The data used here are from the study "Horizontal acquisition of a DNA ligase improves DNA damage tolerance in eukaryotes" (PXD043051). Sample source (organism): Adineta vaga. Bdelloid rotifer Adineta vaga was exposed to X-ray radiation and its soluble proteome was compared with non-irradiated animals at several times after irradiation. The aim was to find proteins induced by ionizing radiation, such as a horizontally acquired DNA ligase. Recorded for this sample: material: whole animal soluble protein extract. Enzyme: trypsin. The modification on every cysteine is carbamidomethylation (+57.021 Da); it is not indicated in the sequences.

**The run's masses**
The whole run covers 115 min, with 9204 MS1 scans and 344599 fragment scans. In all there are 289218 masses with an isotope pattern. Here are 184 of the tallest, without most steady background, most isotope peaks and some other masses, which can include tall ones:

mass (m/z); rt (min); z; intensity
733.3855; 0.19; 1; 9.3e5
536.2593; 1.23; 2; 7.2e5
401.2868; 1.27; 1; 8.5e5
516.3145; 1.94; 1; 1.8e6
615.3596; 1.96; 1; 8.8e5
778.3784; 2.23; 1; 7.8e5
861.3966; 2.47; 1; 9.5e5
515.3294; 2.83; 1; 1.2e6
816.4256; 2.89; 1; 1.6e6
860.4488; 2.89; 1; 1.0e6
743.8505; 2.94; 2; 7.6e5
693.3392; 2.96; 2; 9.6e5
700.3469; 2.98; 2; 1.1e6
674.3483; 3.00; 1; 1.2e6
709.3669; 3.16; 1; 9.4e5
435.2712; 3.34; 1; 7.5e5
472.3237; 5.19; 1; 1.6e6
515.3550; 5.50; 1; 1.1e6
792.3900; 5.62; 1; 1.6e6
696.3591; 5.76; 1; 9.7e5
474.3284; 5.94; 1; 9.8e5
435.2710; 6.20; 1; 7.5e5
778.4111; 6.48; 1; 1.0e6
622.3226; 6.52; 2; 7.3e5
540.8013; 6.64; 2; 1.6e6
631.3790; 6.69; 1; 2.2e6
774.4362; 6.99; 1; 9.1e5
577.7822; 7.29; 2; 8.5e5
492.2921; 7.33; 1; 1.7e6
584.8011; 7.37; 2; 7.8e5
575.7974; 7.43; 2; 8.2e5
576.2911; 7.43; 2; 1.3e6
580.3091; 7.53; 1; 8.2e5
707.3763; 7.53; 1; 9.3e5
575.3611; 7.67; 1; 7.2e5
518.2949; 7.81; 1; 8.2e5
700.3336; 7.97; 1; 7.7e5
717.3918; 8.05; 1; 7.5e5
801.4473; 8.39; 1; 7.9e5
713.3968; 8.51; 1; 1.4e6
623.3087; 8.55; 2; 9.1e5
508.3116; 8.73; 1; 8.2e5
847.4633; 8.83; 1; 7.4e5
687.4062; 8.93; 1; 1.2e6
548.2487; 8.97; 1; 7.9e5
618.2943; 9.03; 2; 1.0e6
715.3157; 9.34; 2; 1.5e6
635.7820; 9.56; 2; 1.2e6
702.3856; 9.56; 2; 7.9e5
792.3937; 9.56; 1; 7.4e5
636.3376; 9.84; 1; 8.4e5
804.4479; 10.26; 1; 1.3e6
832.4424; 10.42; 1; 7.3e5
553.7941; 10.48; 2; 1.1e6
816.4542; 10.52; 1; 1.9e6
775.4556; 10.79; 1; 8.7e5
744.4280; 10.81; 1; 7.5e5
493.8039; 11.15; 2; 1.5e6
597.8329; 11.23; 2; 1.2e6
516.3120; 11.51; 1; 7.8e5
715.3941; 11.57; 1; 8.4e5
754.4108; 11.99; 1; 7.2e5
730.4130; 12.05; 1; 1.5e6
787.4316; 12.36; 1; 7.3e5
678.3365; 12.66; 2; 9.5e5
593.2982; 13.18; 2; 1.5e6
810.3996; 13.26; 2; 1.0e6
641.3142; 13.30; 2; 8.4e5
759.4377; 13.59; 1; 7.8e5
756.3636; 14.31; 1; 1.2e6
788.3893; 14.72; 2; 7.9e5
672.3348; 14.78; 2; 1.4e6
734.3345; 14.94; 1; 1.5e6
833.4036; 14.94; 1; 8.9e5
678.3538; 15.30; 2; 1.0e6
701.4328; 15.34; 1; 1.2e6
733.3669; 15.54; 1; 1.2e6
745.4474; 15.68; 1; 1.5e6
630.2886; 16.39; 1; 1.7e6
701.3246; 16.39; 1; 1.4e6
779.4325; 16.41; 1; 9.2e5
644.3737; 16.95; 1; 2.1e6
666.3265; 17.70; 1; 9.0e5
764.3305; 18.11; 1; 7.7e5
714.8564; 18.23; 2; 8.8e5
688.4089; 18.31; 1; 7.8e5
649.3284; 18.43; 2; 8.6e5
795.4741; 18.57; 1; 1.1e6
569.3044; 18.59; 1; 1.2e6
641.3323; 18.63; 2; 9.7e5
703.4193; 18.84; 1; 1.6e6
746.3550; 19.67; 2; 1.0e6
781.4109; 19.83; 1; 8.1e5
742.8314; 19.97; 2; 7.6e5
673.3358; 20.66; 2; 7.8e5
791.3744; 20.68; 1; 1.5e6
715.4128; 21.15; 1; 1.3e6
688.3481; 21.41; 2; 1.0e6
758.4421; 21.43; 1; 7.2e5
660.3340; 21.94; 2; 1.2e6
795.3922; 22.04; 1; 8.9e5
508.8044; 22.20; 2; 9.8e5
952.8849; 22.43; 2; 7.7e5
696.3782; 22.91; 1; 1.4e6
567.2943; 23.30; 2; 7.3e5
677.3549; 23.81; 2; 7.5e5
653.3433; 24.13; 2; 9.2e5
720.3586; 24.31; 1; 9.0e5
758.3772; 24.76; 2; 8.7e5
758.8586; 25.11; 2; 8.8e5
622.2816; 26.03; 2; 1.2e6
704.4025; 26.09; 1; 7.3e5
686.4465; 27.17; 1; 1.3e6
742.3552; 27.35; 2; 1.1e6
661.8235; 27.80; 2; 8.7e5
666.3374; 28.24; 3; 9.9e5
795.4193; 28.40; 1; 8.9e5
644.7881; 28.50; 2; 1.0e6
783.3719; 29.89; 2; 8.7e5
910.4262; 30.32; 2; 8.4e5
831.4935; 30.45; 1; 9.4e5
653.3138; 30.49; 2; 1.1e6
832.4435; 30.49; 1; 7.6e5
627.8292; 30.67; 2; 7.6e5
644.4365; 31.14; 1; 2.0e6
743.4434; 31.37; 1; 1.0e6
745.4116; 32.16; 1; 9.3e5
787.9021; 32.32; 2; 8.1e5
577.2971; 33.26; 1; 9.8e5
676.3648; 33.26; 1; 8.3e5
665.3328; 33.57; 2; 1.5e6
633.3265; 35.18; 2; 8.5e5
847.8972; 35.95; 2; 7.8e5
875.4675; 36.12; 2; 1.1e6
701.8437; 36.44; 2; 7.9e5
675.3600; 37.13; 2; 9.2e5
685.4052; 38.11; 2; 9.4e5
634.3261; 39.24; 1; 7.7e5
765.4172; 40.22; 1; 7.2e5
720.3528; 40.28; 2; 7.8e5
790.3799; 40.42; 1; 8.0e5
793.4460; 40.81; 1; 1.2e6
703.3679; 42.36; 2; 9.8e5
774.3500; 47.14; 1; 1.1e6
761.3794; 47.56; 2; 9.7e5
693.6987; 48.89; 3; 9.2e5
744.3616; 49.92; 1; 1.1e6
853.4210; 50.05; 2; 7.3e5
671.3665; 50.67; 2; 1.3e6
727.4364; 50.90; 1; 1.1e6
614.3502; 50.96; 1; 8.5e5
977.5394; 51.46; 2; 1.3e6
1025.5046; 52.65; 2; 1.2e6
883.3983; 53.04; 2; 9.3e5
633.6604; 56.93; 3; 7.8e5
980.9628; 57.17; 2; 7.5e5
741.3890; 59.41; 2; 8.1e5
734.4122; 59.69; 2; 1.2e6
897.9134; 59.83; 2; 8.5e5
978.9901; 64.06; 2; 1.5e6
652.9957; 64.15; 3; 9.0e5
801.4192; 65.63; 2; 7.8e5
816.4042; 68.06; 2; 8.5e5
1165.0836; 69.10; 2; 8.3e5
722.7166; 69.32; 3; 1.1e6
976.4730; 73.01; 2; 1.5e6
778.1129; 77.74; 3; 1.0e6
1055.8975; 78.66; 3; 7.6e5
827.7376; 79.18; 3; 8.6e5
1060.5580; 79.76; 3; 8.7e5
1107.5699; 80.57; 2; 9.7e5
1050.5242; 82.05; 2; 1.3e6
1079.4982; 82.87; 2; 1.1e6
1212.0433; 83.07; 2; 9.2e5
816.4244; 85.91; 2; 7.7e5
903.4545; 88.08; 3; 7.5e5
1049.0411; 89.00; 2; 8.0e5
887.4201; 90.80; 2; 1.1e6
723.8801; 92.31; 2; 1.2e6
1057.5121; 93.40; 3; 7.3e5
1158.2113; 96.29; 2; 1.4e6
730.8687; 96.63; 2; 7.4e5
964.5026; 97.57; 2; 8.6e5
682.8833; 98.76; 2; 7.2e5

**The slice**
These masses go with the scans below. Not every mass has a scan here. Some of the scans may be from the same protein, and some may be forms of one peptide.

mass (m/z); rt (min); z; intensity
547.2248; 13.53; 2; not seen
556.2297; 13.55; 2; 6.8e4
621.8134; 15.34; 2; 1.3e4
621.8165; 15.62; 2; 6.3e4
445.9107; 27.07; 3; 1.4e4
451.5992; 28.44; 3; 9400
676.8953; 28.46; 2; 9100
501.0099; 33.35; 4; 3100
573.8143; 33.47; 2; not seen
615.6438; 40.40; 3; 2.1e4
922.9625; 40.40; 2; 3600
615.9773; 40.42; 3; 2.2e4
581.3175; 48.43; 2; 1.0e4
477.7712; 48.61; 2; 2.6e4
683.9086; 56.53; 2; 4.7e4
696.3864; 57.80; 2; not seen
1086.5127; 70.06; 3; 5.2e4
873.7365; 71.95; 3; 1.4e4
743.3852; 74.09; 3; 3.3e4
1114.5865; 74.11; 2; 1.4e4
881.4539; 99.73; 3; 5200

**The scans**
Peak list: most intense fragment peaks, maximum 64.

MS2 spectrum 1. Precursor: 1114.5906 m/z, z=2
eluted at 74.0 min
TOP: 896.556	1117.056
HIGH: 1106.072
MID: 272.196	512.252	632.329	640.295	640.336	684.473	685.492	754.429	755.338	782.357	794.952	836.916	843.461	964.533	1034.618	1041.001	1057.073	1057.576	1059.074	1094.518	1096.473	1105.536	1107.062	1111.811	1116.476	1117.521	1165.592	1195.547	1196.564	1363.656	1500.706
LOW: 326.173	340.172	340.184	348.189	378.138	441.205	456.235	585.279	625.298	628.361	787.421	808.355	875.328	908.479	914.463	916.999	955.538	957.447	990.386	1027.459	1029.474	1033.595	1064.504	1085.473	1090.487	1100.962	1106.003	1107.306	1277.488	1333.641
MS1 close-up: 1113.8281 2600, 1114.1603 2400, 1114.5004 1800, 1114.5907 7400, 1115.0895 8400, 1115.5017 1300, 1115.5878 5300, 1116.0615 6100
Proposed peptides: unassigned

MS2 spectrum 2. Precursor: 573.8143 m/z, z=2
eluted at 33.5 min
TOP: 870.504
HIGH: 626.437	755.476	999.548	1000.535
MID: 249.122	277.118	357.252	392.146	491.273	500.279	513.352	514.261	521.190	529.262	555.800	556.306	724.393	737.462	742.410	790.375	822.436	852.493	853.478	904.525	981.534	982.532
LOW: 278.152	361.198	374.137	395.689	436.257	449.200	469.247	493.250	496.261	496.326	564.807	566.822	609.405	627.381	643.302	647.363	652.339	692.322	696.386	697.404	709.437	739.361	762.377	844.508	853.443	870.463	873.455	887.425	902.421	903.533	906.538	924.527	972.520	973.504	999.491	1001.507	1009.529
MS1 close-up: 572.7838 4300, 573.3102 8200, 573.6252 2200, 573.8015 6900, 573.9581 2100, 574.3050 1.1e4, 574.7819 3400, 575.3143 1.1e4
Proposed peptides:
  FEDELRPLK (almost certain)
From: Uncharacterized protein (XAT740_LOCUS42681, A0A815WZ85, Adineta ricciae)
Annotation:
y7 870.504
y8 999.548
y5 626.437
y6 755.476
y7-NH3 853.478
b6 790.375
y4 513.352
a2 249.122
y8++ 500.279
b3 392.146
b2 277.118
y8-H2O++ 491.273
y7-H2O 852.493
y6-H2O 737.462
internal DELR 514.261
y3 357.252
y8-NH3 982.532
y8-H2O 981.534
b4 521.190
a6 762.377
y5-NH3 609.405
b3-H2O 374.137
b6++ 395.689
parent-H2O++ 564.807
y4-NH3 496.326
b7 887.425

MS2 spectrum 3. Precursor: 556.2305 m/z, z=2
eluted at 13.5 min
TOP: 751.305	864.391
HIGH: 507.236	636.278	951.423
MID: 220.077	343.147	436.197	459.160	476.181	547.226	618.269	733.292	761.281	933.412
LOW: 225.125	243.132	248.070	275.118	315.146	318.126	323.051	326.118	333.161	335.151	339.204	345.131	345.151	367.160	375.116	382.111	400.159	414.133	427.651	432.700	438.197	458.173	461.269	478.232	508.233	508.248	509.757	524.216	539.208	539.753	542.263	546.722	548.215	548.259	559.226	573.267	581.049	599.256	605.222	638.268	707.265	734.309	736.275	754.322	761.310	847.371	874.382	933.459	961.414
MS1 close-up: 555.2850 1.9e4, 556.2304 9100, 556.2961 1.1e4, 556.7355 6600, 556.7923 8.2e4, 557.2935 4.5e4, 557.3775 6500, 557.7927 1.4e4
Proposed peptides:
  CSIDEATCR (almost certain)
From: Basement membrane-specific heparan sulfate proteoglycan core protein (XAT740_LOCUS20711, A0A814SLQ2, Adineta ricciae)
Annotation:
y6 751.305
y7 864.391
y5 636.278
y8 951.423
y4 507.236
y3 436.197
y5-H2O 618.269
b3-H2O 343.147
y6-H2O 733.292
y8-H2O 933.412
parent-H2O++ 547.226
b4 476.181
a2 220.077
b2 248.070
a3 333.161
y7-NH3 847.371
b5 605.222
y7++ 432.700
y2-NH3 318.126
b4-H2O 458.173
y2 335.151

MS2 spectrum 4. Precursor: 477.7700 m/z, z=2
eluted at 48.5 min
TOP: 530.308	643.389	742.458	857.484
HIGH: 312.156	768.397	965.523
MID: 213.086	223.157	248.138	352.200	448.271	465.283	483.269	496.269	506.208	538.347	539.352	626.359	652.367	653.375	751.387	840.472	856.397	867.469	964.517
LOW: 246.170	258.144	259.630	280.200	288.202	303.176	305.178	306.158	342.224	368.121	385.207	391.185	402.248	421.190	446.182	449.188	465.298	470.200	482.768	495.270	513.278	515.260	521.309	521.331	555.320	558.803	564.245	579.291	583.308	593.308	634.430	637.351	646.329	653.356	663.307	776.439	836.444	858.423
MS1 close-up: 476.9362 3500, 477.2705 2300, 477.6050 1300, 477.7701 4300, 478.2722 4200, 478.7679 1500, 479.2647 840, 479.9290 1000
Proposed peptides:
  PDVIQVQR (almost certain)
From: a variant or close relative of Basement membrane-specific heparan sulfate proteoglycan core protein (EDS130_LOCUS10565, A0A814AQN6, Adineta ricciae)
Annotation:
y7 857.484
y5 643.389
y6 742.458
y4 530.308
b3 312.156
b2 213.086
y5-NH3 626.359
b6 652.367
y4-NH3 513.278
y2 303.176
y3 402.248

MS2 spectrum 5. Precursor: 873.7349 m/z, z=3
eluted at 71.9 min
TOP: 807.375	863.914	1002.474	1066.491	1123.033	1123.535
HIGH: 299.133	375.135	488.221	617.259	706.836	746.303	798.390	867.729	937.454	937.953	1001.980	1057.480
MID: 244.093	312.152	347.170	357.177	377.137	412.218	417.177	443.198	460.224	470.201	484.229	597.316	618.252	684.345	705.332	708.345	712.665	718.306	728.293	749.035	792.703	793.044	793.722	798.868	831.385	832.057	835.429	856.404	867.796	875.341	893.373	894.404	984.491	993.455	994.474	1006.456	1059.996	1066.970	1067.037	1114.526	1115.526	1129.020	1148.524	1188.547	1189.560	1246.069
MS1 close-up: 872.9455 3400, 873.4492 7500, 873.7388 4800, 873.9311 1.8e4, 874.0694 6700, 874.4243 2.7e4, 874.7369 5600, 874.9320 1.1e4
Proposed peptides: no peptide assigned

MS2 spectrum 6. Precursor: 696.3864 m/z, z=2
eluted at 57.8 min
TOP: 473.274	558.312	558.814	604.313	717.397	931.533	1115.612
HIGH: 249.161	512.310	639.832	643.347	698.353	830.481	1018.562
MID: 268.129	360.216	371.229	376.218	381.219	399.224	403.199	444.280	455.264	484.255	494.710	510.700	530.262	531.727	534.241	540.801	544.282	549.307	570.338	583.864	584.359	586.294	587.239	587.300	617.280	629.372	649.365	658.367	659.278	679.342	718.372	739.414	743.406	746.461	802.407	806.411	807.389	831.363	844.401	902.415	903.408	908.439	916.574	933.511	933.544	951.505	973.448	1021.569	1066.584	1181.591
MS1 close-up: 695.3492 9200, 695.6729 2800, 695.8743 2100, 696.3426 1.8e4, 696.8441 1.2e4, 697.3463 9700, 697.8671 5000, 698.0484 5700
Proposed peptides:
  YLPSTLIMPTQK (almost certain)
From: Letm1 RBD domain-containing protein (EDS130_LOCUS34169, A0A813ZW56, Adineta ricciae)
Annotation:
y5 604.313
y10 1115.612
y10++ iso1 558.814
y6 717.397
y10++ 558.312
y4 473.274
y8 931.533
y7 830.481
y9 1018.562
a2 249.161
internal PSTLI 512.310
internal PSTLIM 643.347
y4-H2O 455.264
y10-H2O++ 549.307
internal LPST 399.224
y5-H2O 586.294
b5-H2O 544.282
y3 376.218

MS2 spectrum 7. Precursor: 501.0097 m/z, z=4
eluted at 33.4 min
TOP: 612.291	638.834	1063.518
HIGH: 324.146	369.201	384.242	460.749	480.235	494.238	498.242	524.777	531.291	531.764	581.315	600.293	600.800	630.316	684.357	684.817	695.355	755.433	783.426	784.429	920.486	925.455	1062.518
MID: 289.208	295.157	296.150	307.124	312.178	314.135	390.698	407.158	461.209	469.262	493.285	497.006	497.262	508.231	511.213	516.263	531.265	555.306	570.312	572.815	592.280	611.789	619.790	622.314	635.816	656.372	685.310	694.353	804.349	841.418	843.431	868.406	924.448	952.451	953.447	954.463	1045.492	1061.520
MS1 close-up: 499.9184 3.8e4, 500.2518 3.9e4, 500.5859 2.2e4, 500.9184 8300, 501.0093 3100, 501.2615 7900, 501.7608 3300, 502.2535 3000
Proposed peptides:
  RVQWNVHQLDLNEGHR (almost certain)
From: a variant or close relative of Basement membrane-specific heparan sulfate proteoglycan core protein (EDS130_LOCUS10565, A0A814AQN6, Adineta ricciae)
Annotation:
b10++ 638.834
y9-H2O 1063.518
y5 612.291
y10-H2O++ 600.800
b7++ 460.749
y4 498.242
b10-NH3++ 630.316
b8++ 524.777
b7 920.486
y3 369.201
a6 755.433
b6 783.426
b3 384.242
b5 684.357
y4-H2O 480.235
b9++ 581.315
internal HQLD 494.238
b4 570.312
y2 312.178
y2-NH3 295.157
b8-NH3++ 516.263
b9-NH3++ 572.815

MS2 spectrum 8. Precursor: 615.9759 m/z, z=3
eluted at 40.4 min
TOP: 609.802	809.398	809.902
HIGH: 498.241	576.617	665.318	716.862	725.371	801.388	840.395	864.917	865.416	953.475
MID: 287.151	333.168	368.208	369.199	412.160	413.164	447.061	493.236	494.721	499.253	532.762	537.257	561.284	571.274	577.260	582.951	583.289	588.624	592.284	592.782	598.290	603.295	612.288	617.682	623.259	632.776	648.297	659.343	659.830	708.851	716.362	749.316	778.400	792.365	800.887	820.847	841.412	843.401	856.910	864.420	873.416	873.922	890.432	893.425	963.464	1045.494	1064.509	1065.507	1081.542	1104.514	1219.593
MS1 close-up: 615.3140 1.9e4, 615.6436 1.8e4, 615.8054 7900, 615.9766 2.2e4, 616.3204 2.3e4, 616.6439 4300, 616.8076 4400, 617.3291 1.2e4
Relative to scan 7, this peptide measures about 155.10 Da lighter. Recurring here: that scan's y3, y4 and y5.
Proposed peptides:
  VQ[Deamidated]WNVHQLDLNEGHR (highly likely)
  VQWN[Deamidated]VHQLDLNEGHR (less likely)
From: a variant or close relative of Basement membrane-specific heparan sulfate proteoglycan core protein (EDS130_LOCUS10565, A0A814AQN6, Adineta ricciae)
Annotation for the first candidate:
y13++ iso1 809.902
y13++ 809.398
y10++ 609.802
y6 725.371
y14-NH3++ 865.416
y8 953.475
y7 840.395
y12++ iso1 716.862
y4 498.241
y14-H2O++ 864.917
y5 612.288
y12++ 716.362
y3 369.199
y13-NH3++ 800.887
y9 1081.542
y14++ 873.922
internal WNVH 537.257
b7 893.425
y14+++ iso1 583.289
y11++ 659.343
y9-NH3++ 532.762
y9-NH3 iso1 1065.507
y14+++ 582.951
b9-NH3 1104.514
y9-NH3 1064.509

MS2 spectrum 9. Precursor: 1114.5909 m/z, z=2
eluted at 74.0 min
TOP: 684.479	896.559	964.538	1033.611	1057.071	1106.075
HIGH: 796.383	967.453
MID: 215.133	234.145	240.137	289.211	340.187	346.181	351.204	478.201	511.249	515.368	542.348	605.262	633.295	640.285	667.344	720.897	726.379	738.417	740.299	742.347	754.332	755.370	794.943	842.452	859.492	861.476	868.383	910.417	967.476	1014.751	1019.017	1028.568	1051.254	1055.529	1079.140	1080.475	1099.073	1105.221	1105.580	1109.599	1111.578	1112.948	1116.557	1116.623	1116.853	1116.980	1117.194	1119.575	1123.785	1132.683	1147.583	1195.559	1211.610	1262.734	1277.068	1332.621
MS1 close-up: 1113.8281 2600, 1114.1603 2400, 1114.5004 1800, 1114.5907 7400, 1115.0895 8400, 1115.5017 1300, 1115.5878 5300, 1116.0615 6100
Proposed peptides: no peptide assigned

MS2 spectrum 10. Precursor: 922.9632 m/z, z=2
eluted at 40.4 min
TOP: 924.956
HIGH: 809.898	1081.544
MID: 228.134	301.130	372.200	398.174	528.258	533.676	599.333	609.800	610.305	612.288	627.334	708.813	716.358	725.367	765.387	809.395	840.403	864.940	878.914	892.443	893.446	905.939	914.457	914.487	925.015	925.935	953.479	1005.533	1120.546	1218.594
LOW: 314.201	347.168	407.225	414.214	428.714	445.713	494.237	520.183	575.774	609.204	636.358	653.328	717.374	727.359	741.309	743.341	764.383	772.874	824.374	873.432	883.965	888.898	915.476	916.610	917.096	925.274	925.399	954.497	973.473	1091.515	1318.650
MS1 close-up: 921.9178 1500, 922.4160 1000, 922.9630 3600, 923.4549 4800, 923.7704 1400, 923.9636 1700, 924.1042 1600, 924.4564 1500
Compared with scan 8, the neutral mass is about 0.99 Da lighter. The peaks in common include scan 8's y5, y6, y7, y8, y9, y10++, y12++ and y13++. Shifted by that mass, divided by the ion's charge: scan 8's b7 to 892.443, y14++ to 873.432.
Proposed peptides:
  VQWNVHQLDLNEGHR (almost certain)
From: a variant or close relative of Basement membrane-specific heparan sulfate proteoglycan core protein (EDS130_LOCUS10565, A0A814AQN6, Adineta ricciae)
Annotation:
y13++ iso1 809.898
y9 1081.544
parent-NH3++ 914.457
y13++ 809.395
b4 528.258
b7 iso1 893.446
y10 1218.594
b7 892.443
y6 725.367
y7 840.403
b2 228.134
y8 953.479
a5 599.333
b5-NH3 610.305
b5 627.334
y5 612.288
b9 1120.546
b8 1005.533
y12++ 716.358
y10++ 609.800
b6 764.383
internal HQLD 494.237
y14++ 873.432
b3 414.214

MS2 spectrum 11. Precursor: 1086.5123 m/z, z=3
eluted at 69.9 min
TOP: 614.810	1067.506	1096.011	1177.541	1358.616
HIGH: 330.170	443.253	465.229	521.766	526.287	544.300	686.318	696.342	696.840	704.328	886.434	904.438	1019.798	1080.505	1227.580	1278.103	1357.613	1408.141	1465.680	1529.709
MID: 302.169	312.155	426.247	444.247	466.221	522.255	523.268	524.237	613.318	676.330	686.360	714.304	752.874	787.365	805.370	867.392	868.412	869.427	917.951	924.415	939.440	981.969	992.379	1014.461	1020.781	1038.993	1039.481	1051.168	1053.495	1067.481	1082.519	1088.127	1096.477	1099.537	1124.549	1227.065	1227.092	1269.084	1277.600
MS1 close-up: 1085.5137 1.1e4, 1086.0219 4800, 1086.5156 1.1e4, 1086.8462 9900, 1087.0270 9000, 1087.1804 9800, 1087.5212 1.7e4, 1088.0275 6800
Proposed peptides:
  TVELTCTVYGGDQNTNIYWIQDEPERR (almost certain)
From: Basement membrane-specific heparan sulfate proteoglycan core protein (EDS130_LOCUS10565, A0A814AQN6, Adineta ricciae)
Annotation:
y18++ 1096.011
y19++ 1177.541
b9 1067.506
y9++ 614.810
y10++ iso1 696.840
y23++ 1408.141
b8 904.438
b5 544.300
y10++ 696.342
y7++ 465.229
b8-H2O 886.434
y22++ 1357.613
b6 704.328
y8++ 521.766
parent-H2O+++ 1080.505
b6-H2O 686.318
b4 443.253
b3 330.170
y25+++ 1019.798
b5-H2O 526.287
b7 805.370
b7-H2O 787.365
b3-H2O 312.155
y11++ 752.874
y21++ 1277.600
a6 676.330
y21-NH3++ 1269.084
b10 1124.549
y16++ 1038.993
y5 686.360
a3 302.169
y20++ 1227.065

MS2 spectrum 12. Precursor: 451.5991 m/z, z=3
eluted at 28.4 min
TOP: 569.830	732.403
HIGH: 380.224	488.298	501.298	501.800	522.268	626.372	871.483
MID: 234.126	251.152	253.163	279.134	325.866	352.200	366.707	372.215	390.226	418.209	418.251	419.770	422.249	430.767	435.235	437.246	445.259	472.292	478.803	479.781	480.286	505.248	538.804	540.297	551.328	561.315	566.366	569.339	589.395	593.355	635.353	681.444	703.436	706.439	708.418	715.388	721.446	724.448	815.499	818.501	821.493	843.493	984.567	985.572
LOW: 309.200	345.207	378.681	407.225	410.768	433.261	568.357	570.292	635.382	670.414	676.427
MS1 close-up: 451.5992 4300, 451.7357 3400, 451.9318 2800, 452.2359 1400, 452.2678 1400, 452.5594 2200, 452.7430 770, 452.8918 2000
Proposed peptides:
  TLHIRPISRPY (almost certain)
From: a variant or close relative of Basement membrane-specific heparan sulfate proteoglycan core protein (EDS130_LOCUS10565, A0A814AQN6, Adineta ricciae)
Annotation:
y9++ 569.830
y6 732.403
y8++ iso1 501.800
y8++ 501.298
y10++ 626.372
y7-NH3 871.483
y9+++ 380.224
y4 522.268
y9-NH3++ 561.315
y2 279.134
y5 635.353
internal LH 251.152
y8-NH3 984.567
y3-NH3 418.209
y6++ 366.707
b3 352.200
y3 435.235
y6-NH3 715.388
y4-NH3 505.248
internal PISRP 551.328

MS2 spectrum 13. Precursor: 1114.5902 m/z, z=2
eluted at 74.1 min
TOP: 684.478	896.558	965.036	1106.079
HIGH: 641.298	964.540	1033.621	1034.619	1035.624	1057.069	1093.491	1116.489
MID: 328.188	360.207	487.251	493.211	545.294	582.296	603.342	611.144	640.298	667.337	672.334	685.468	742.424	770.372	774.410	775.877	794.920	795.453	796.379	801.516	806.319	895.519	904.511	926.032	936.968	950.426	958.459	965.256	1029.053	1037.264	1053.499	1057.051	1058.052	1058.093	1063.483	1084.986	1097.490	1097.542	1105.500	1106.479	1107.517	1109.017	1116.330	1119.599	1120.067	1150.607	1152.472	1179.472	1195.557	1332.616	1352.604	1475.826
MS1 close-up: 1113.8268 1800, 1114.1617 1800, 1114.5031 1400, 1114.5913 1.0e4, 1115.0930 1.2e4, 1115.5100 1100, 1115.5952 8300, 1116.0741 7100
Proposed peptides: unknown

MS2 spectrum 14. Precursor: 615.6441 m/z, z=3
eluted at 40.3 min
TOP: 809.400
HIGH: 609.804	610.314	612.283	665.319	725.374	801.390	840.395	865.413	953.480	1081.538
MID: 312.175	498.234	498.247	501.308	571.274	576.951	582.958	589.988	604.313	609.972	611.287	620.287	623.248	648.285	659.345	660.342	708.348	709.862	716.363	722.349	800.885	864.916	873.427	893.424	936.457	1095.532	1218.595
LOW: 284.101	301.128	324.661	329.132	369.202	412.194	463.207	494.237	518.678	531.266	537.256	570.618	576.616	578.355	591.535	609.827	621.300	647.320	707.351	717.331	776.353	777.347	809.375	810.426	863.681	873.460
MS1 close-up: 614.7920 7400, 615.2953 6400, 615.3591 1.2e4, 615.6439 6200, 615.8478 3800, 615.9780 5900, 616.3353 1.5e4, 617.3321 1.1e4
Same neutral mass as scan 10, in a different charge state and at about the same time. Recurring here: that scan's y7, y8, y9, y10, y10++, y12++, y13++ and y14++.
Proposed peptides:
  VQWNVHQLDLNEGHR (almost certain)
From: a variant or close relative of Basement membrane-specific heparan sulfate proteoglycan core protein (EDS130_LOCUS10565, A0A814AQN6, Adineta ricciae)
Annotation:
y13++ 809.400
y7 840.395
y14-NH3++ iso1 865.413
y5 612.283
y9 1081.538
y6 725.374
y8 953.480
y13-NH3++ iso1 801.390
y10++ 609.804
y14-NH3++ 864.916
y14++ 873.427
y12++ 716.363
y10 1218.595
y13-NH3++ 800.885
y2 312.175
y8-NH3 936.457
y11++ 659.345
y6-NH3 708.348
parent-NH3+++ 609.972
y4 498.247
internal WN 301.128
y3 369.202
internal HQLD 494.237
y6-H2O 707.351
internal WNVH 537.256
y7-NH3++ 412.194

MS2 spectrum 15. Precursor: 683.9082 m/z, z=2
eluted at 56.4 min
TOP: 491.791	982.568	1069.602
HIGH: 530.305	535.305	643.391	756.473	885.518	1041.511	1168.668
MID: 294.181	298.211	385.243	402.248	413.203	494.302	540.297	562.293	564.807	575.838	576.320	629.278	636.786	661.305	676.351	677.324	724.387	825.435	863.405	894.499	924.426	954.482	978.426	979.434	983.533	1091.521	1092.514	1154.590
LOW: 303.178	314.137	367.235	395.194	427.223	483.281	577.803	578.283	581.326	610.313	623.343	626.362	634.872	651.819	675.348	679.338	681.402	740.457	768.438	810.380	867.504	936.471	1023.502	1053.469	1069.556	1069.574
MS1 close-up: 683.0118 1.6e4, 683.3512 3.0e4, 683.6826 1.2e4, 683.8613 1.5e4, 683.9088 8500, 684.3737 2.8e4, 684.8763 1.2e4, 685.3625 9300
Proposed peptides:
  VVVSPELLQVQR (more likely than not)
  VVVSPEILQVQR (less likely)
From: Basement membrane-specific heparan sulfate proteoglycan core protein (XAT740_LOCUS20711, A0A814SLQ2, Adineta ricciae)
Annotation for the first candidate:
y8 982.568
y9 1069.602
y8++ 491.791
y10 1168.668
y5 643.391
y6 756.473
y7 885.518
y4 530.305
y9++ 535.305
y3 402.248
b3 298.211
b4 385.243
internal VSPE 413.203
y10-H2O++ 575.838
y10-NH3++ 576.320
y5-NH3 626.362
internal PELLQ 581.326
y7-H2O 867.504
b4-H2O 367.235
y2 303.178
internal SPE 314.137

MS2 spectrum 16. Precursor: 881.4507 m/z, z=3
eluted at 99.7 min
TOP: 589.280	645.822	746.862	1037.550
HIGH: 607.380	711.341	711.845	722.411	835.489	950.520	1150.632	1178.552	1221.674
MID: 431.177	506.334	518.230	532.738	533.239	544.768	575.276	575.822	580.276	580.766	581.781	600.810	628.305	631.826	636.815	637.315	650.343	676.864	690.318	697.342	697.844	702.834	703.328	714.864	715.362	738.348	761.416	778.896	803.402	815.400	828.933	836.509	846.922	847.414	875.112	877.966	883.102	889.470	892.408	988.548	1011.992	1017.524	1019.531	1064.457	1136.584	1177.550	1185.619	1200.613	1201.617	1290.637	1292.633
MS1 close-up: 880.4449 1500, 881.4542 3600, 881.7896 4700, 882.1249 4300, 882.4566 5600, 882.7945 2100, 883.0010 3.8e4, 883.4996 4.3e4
Proposed peptides:
  DGTYIDRENILMALSDLDTFLVK (almost certain)
From: Basement membrane-specific heparan sulfate proteoglycan core protein (XAT740_LOCUS20711, A0A814SLQ2, Adineta ricciae)
Annotation:
y9 1037.550
b11++ 645.822
b13++ 746.862
b10++ 589.280
b12++ iso1 711.845
b12++ 711.341
y8 950.520
y6 722.411
y11 1221.674
y10 1150.632
y7 835.489
b10 iso1 1178.552
y5 607.380
b10 1177.550
b13-NH3++ 738.348
b11-NH3++ 637.315
b14++ 803.402
b9 1064.457
b15++ 846.922
y12++ 676.864
y4 506.334
b10-NH3++ 580.766
b11 1290.637
b10-H2O++ 580.276
y10++ 575.822
y9-H2O 1019.531
b11-H2O++ 636.815
internal SDLD 431.177
b9++ 532.738
b12-NH3++ 702.834

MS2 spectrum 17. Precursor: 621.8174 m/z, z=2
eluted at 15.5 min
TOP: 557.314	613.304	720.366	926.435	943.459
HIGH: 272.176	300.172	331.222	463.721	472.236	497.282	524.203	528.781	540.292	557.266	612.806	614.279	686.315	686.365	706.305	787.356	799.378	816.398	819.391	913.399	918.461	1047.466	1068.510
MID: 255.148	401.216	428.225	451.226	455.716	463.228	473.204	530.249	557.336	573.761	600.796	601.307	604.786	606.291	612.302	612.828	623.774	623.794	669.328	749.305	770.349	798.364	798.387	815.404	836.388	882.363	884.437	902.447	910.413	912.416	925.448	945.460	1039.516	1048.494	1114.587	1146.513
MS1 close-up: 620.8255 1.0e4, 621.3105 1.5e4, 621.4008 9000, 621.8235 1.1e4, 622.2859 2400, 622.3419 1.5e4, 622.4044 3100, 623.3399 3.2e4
Proposed peptides:
  WIQEEPERR (almost certain)
From: Basement membrane-specific heparan sulfate proteoglycan core protein (XAT740_LOCUS20711, A0A814SLQ2, Adineta ricciae)
Annotation:
parent-NH3++ 613.304
y4 557.314
y7 943.459
y7-NH3 926.435
a2 272.176
y4-NH3 540.292
y7++ 472.236
y2 331.222
y5 686.365
b8 1068.510
b2 300.172
y8++ 528.781
parent-H2O++ 612.806
b5 686.315
y7-NH3++ 463.721
b4 557.266
y8-NH3 1039.516
b7 912.416
y6-NH3 798.364
y7-H2O++ 463.228
b3 428.225
y5-NH3 669.328
y6 815.404
y7-H2O 925.448

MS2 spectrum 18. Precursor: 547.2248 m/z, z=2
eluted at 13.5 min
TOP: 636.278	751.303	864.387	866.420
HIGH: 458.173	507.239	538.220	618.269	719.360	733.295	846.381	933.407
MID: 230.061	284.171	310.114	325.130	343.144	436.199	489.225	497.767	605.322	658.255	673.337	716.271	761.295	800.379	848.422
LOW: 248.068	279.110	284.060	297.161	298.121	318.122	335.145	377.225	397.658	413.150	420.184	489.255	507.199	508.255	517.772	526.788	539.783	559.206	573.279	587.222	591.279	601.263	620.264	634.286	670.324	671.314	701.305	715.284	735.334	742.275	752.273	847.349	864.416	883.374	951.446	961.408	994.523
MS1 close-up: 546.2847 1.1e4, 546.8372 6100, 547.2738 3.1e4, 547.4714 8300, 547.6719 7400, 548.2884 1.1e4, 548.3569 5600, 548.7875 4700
Relative to scan 3, this peptide measures about 18.01 Da lighter. Shared peaks include that scan's b2, y2, y3, y4 and y5. Shifted by that mass: that scan's b4 to 458.173, b5 to 587.222, y6 to 733.295, y7 to 846.381, y8 to 933.407.
Proposed peptides:
  CSID[Dehydrated]EATCR (more likely than not)
From: Basement membrane-specific heparan sulfate proteoglycan core protein (XAT740_LOCUS20711, A0A814SLQ2, Adineta ricciae), if the peptide is right
Annotation:
y5 636.278
y5-H2O 618.269
y6 733.295
y4 507.239
y7 846.381
y8 933.407
parent-H2O++ 538.220
b4 458.173
y3 436.199
b2-H2O 230.061
y6-NH3 716.271
b6 658.255
b3-H2O 343.144
y4-H2O 489.225
b2 248.068
b5 587.222
y2 335.145
y2-NH3 318.122
y6-H2O 715.284

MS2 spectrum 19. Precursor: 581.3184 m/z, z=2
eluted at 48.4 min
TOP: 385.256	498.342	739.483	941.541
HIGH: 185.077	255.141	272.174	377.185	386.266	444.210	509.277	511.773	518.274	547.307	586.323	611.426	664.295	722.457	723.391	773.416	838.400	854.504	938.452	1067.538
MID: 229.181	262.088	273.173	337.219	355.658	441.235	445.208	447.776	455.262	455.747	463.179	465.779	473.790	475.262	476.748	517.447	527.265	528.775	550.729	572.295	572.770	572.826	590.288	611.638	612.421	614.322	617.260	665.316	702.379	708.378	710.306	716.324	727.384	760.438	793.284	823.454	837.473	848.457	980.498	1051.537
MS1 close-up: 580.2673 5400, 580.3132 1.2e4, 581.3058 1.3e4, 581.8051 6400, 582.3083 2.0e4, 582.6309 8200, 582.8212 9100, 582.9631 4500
Proposed peptides:
  GYSDQLIIPR (almost certain)
From: Basement membrane-specific heparan sulfate proteoglycan core protein (XAT740_LOCUS20711, A0A814SLQ2, Adineta ricciae)
Annotation:
y3 385.256
y8 941.541
y6 739.483
y4 498.342
y6-NH3 722.457
y5 611.426
y7 854.504
b6 664.295
internal SDQL 444.210
y2 272.174

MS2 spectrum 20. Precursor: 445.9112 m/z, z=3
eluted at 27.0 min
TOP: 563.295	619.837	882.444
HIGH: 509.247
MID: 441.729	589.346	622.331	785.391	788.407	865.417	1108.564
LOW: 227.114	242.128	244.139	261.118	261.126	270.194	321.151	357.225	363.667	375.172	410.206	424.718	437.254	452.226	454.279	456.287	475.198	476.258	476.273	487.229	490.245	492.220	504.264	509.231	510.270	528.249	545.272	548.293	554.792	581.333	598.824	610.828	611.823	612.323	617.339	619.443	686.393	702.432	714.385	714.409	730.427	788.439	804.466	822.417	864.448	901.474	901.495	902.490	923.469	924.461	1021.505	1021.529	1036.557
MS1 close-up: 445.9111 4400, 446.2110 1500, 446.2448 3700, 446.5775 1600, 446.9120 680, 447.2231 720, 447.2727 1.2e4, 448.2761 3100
Proposed peptides:
  PISRPYLGNYR (almost certain)
From: a variant or close relative of Basement membrane-specific heparan sulfate proteoglycan core protein (EDS130_LOCUS10565, A0A814AQN6, Adineta ricciae)
Annotation:
y10++ 619.837
y9++ 563.295
y7 882.444
y4 509.247
y6 785.391
y5 622.331
y9-NH3 1108.564
y7++ 441.729
y7-NH3 865.417
internal ISR 357.225
y3 452.226
y10-H2O++ 610.828
internal PYLGN 545.272
y8-NH3 1021.529
internal SR 244.139
y2-NH3 321.151
b4 454.279
b6 714.385
internal PY 261.126
b4-NH3 437.254
y4-NH3 492.220

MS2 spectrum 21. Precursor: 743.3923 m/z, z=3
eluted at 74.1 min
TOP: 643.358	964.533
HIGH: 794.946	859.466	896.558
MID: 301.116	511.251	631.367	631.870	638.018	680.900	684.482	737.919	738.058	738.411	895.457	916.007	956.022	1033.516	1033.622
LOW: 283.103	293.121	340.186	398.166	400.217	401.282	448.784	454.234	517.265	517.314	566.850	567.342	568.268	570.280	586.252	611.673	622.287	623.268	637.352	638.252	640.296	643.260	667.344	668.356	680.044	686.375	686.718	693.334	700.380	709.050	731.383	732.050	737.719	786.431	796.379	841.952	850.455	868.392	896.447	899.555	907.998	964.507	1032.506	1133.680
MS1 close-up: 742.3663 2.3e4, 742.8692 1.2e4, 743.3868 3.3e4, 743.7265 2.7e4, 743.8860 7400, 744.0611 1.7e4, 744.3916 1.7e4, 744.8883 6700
Proposed peptides: no reliable match

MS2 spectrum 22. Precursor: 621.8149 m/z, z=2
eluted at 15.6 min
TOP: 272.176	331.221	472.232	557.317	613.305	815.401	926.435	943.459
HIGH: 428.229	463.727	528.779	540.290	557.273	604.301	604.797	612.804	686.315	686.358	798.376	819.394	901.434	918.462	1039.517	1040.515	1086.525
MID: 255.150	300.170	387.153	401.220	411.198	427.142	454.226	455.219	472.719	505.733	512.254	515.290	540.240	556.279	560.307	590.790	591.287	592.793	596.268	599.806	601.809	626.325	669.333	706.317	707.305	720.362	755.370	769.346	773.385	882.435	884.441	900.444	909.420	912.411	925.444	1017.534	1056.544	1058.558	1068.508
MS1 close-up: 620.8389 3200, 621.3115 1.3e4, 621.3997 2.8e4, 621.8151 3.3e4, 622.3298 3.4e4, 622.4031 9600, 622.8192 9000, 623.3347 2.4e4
The same precursor as scan 17 and at about the same time. Shared peaks include that scan's b8, y2, y4, y5, y6, y7, y7++ and y8++.
Proposed peptides:
  WIQEEPERR (almost certain)
From: Basement membrane-specific heparan sulfate proteoglycan core protein (XAT740_LOCUS20711, A0A814SLQ2, Adineta ricciae)
Annotation:
parent-NH3++ 613.305
y7-NH3 926.435
y4 557.317
a2 272.176
y7 943.459
y2 331.221
y7++ 472.232
y6 815.401
b5 686.315
y6-NH3 798.376
parent-H2O++ 612.804
y8++ 528.779
b3 428.229
b4 557.273
y5 686.358
y4-NH3 540.290
a8 1040.515
y8-NH3 1039.517
y8 1056.544
b2 300.170
b8 1068.508
b7 912.411
y7-H2O 925.444
internal QEE 387.153
y5-NH3 669.333
b4-NH3 540.240
b3-NH3 411.198

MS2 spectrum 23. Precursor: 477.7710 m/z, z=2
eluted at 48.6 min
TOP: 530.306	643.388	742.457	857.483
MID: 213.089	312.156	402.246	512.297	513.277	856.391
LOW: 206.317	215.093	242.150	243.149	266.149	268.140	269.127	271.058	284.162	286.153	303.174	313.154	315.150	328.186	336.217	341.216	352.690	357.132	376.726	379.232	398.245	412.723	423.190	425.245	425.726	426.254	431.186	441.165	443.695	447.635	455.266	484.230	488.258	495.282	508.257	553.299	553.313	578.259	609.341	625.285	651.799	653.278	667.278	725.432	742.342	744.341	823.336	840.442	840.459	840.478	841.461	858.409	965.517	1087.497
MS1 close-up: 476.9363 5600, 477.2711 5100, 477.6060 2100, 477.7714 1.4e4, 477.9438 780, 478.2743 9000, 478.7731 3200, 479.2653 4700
The same precursor as scan 4 and at about the same time. The peaks in common include that scan's b2, b3, y2, y3, y4, y5, y6 and y7.
Proposed peptides:
  PDVIQVQR (almost certain)
From: a variant or close relative of Basement membrane-specific heparan sulfate proteoglycan core protein (EDS130_LOCUS10565, A0A814AQN6, Adineta ricciae)
Annotation:
y7 857.483
y5 643.388
y6 742.457
y4 530.306
b3 312.156
y3 402.246
y4-NH3 513.277
y4-H2O 512.297
b2 213.089
internal DVI 328.186
a3 284.162
y6-NH3 725.432
internal IQ 242.150
b4 425.245
y2-NH3 286.153
b5 553.299
y2 303.174
y7-NH3 840.459
internal VIQ 341.216

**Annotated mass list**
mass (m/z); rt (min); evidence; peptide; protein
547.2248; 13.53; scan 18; CSID[Dehydrated]EATCR (uncertain); Basement membrane-specific heparan sulfate proteoglycan core protein (A0A814SLQ2), if the peptide is right
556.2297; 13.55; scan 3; CSIDEATCR; Basement membrane-specific heparan sulfate proteoglycan core protein (A0A814SLQ2)
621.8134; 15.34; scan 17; WIQEEPERR; Basement membrane-specific heparan sulfate proteoglycan core protein (A0A814SLQ2)
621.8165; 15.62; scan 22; WIQEEPERR; Basement membrane-specific heparan sulfate proteoglycan core protein (A0A814SLQ2)
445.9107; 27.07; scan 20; PISRPYLGNYR; a variant or close relative of Basement membrane-specific heparan sulfate proteoglycan core protein (A0A814AQN6)
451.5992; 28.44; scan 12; TLHIRPISRPY; a variant or close relative of Basement membrane-specific heparan sulfate proteoglycan core protein (A0A814AQN6)
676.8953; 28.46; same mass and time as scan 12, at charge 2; TLHIRPISRPY; a variant or close relative of Basement membrane-specific heparan sulfate proteoglycan core protein (A0A814AQN6)
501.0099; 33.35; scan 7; RVQWNVHQLDLNEGHR; a variant or close relative of Basement membrane-specific heparan sulfate proteoglycan core protein (A0A814AQN6)
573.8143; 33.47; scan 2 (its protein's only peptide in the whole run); FEDELRPLK; Uncharacterized protein (A0A815WZ85) (rests on one peptide)
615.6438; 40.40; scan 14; VQWNVHQLDLNEGHR; a variant or close relative of Basement membrane-specific heparan sulfate proteoglycan core protein (A0A814AQN6)
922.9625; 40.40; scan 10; VQWNVHQLDLNEGHR; a variant or close relative of Basement membrane-specific heparan sulfate proteoglycan core protein (A0A814AQN6)
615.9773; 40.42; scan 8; VQ[Deamidated]WNVHQLDLNEGHR (site uncertain); a variant or close relative of Basement membrane-specific heparan sulfate proteoglycan core protein (A0A814AQN6)
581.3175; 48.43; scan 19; GYSDQLIIPR; Basement membrane-specific heparan sulfate proteoglycan core protein (A0A814SLQ2)
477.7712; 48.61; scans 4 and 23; PDVIQVQR; a variant or close relative of Basement membrane-specific heparan sulfate proteoglycan core protein (A0A814AQN6)
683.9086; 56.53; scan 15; VVVSPELLQVQR (I or L uncertain); Basement membrane-specific heparan sulfate proteoglycan core protein (A0A814SLQ2)
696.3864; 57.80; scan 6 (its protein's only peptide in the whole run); YLPSTLIMPTQK; Letm1 RBD domain-containing protein (A0A813ZW56) (rests on one peptide)
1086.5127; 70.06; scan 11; TVELTCTVYGGDQNTNIYWIQDEPERR; Basement membrane-specific heparan sulfate proteoglycan core protein (A0A814AQN6)
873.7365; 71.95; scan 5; unknown; -
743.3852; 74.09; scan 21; unknown; -
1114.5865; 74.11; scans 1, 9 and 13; unknown; -
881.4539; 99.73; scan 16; DGTYIDRENILMALSDLDTFLVK; Basement membrane-specific heparan sulfate proteoglycan core protein (A0A814SLQ2)

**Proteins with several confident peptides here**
- Scans 3, 15, 16, 17, 19 and 22: 5 peptides of Basement membrane-specific heparan sulfate proteoglycan core protein (XAT740_LOCUS20711, A0A814SLQ2, Adineta ricciae). These scans cover residues 568-579, 600-608, 829-838, 879-887 and 1382-1404 of its 2174 residues. Scan 18 may belong here too.
- Scans 4, 7, 8, 10, 11, 12, 14, 20 and 23: 6 peptides of Basement membrane-specific heparan sulfate proteoglycan core protein (EDS130_LOCUS10565, A0A814AQN6, Adineta ricciae) or of its close relatives.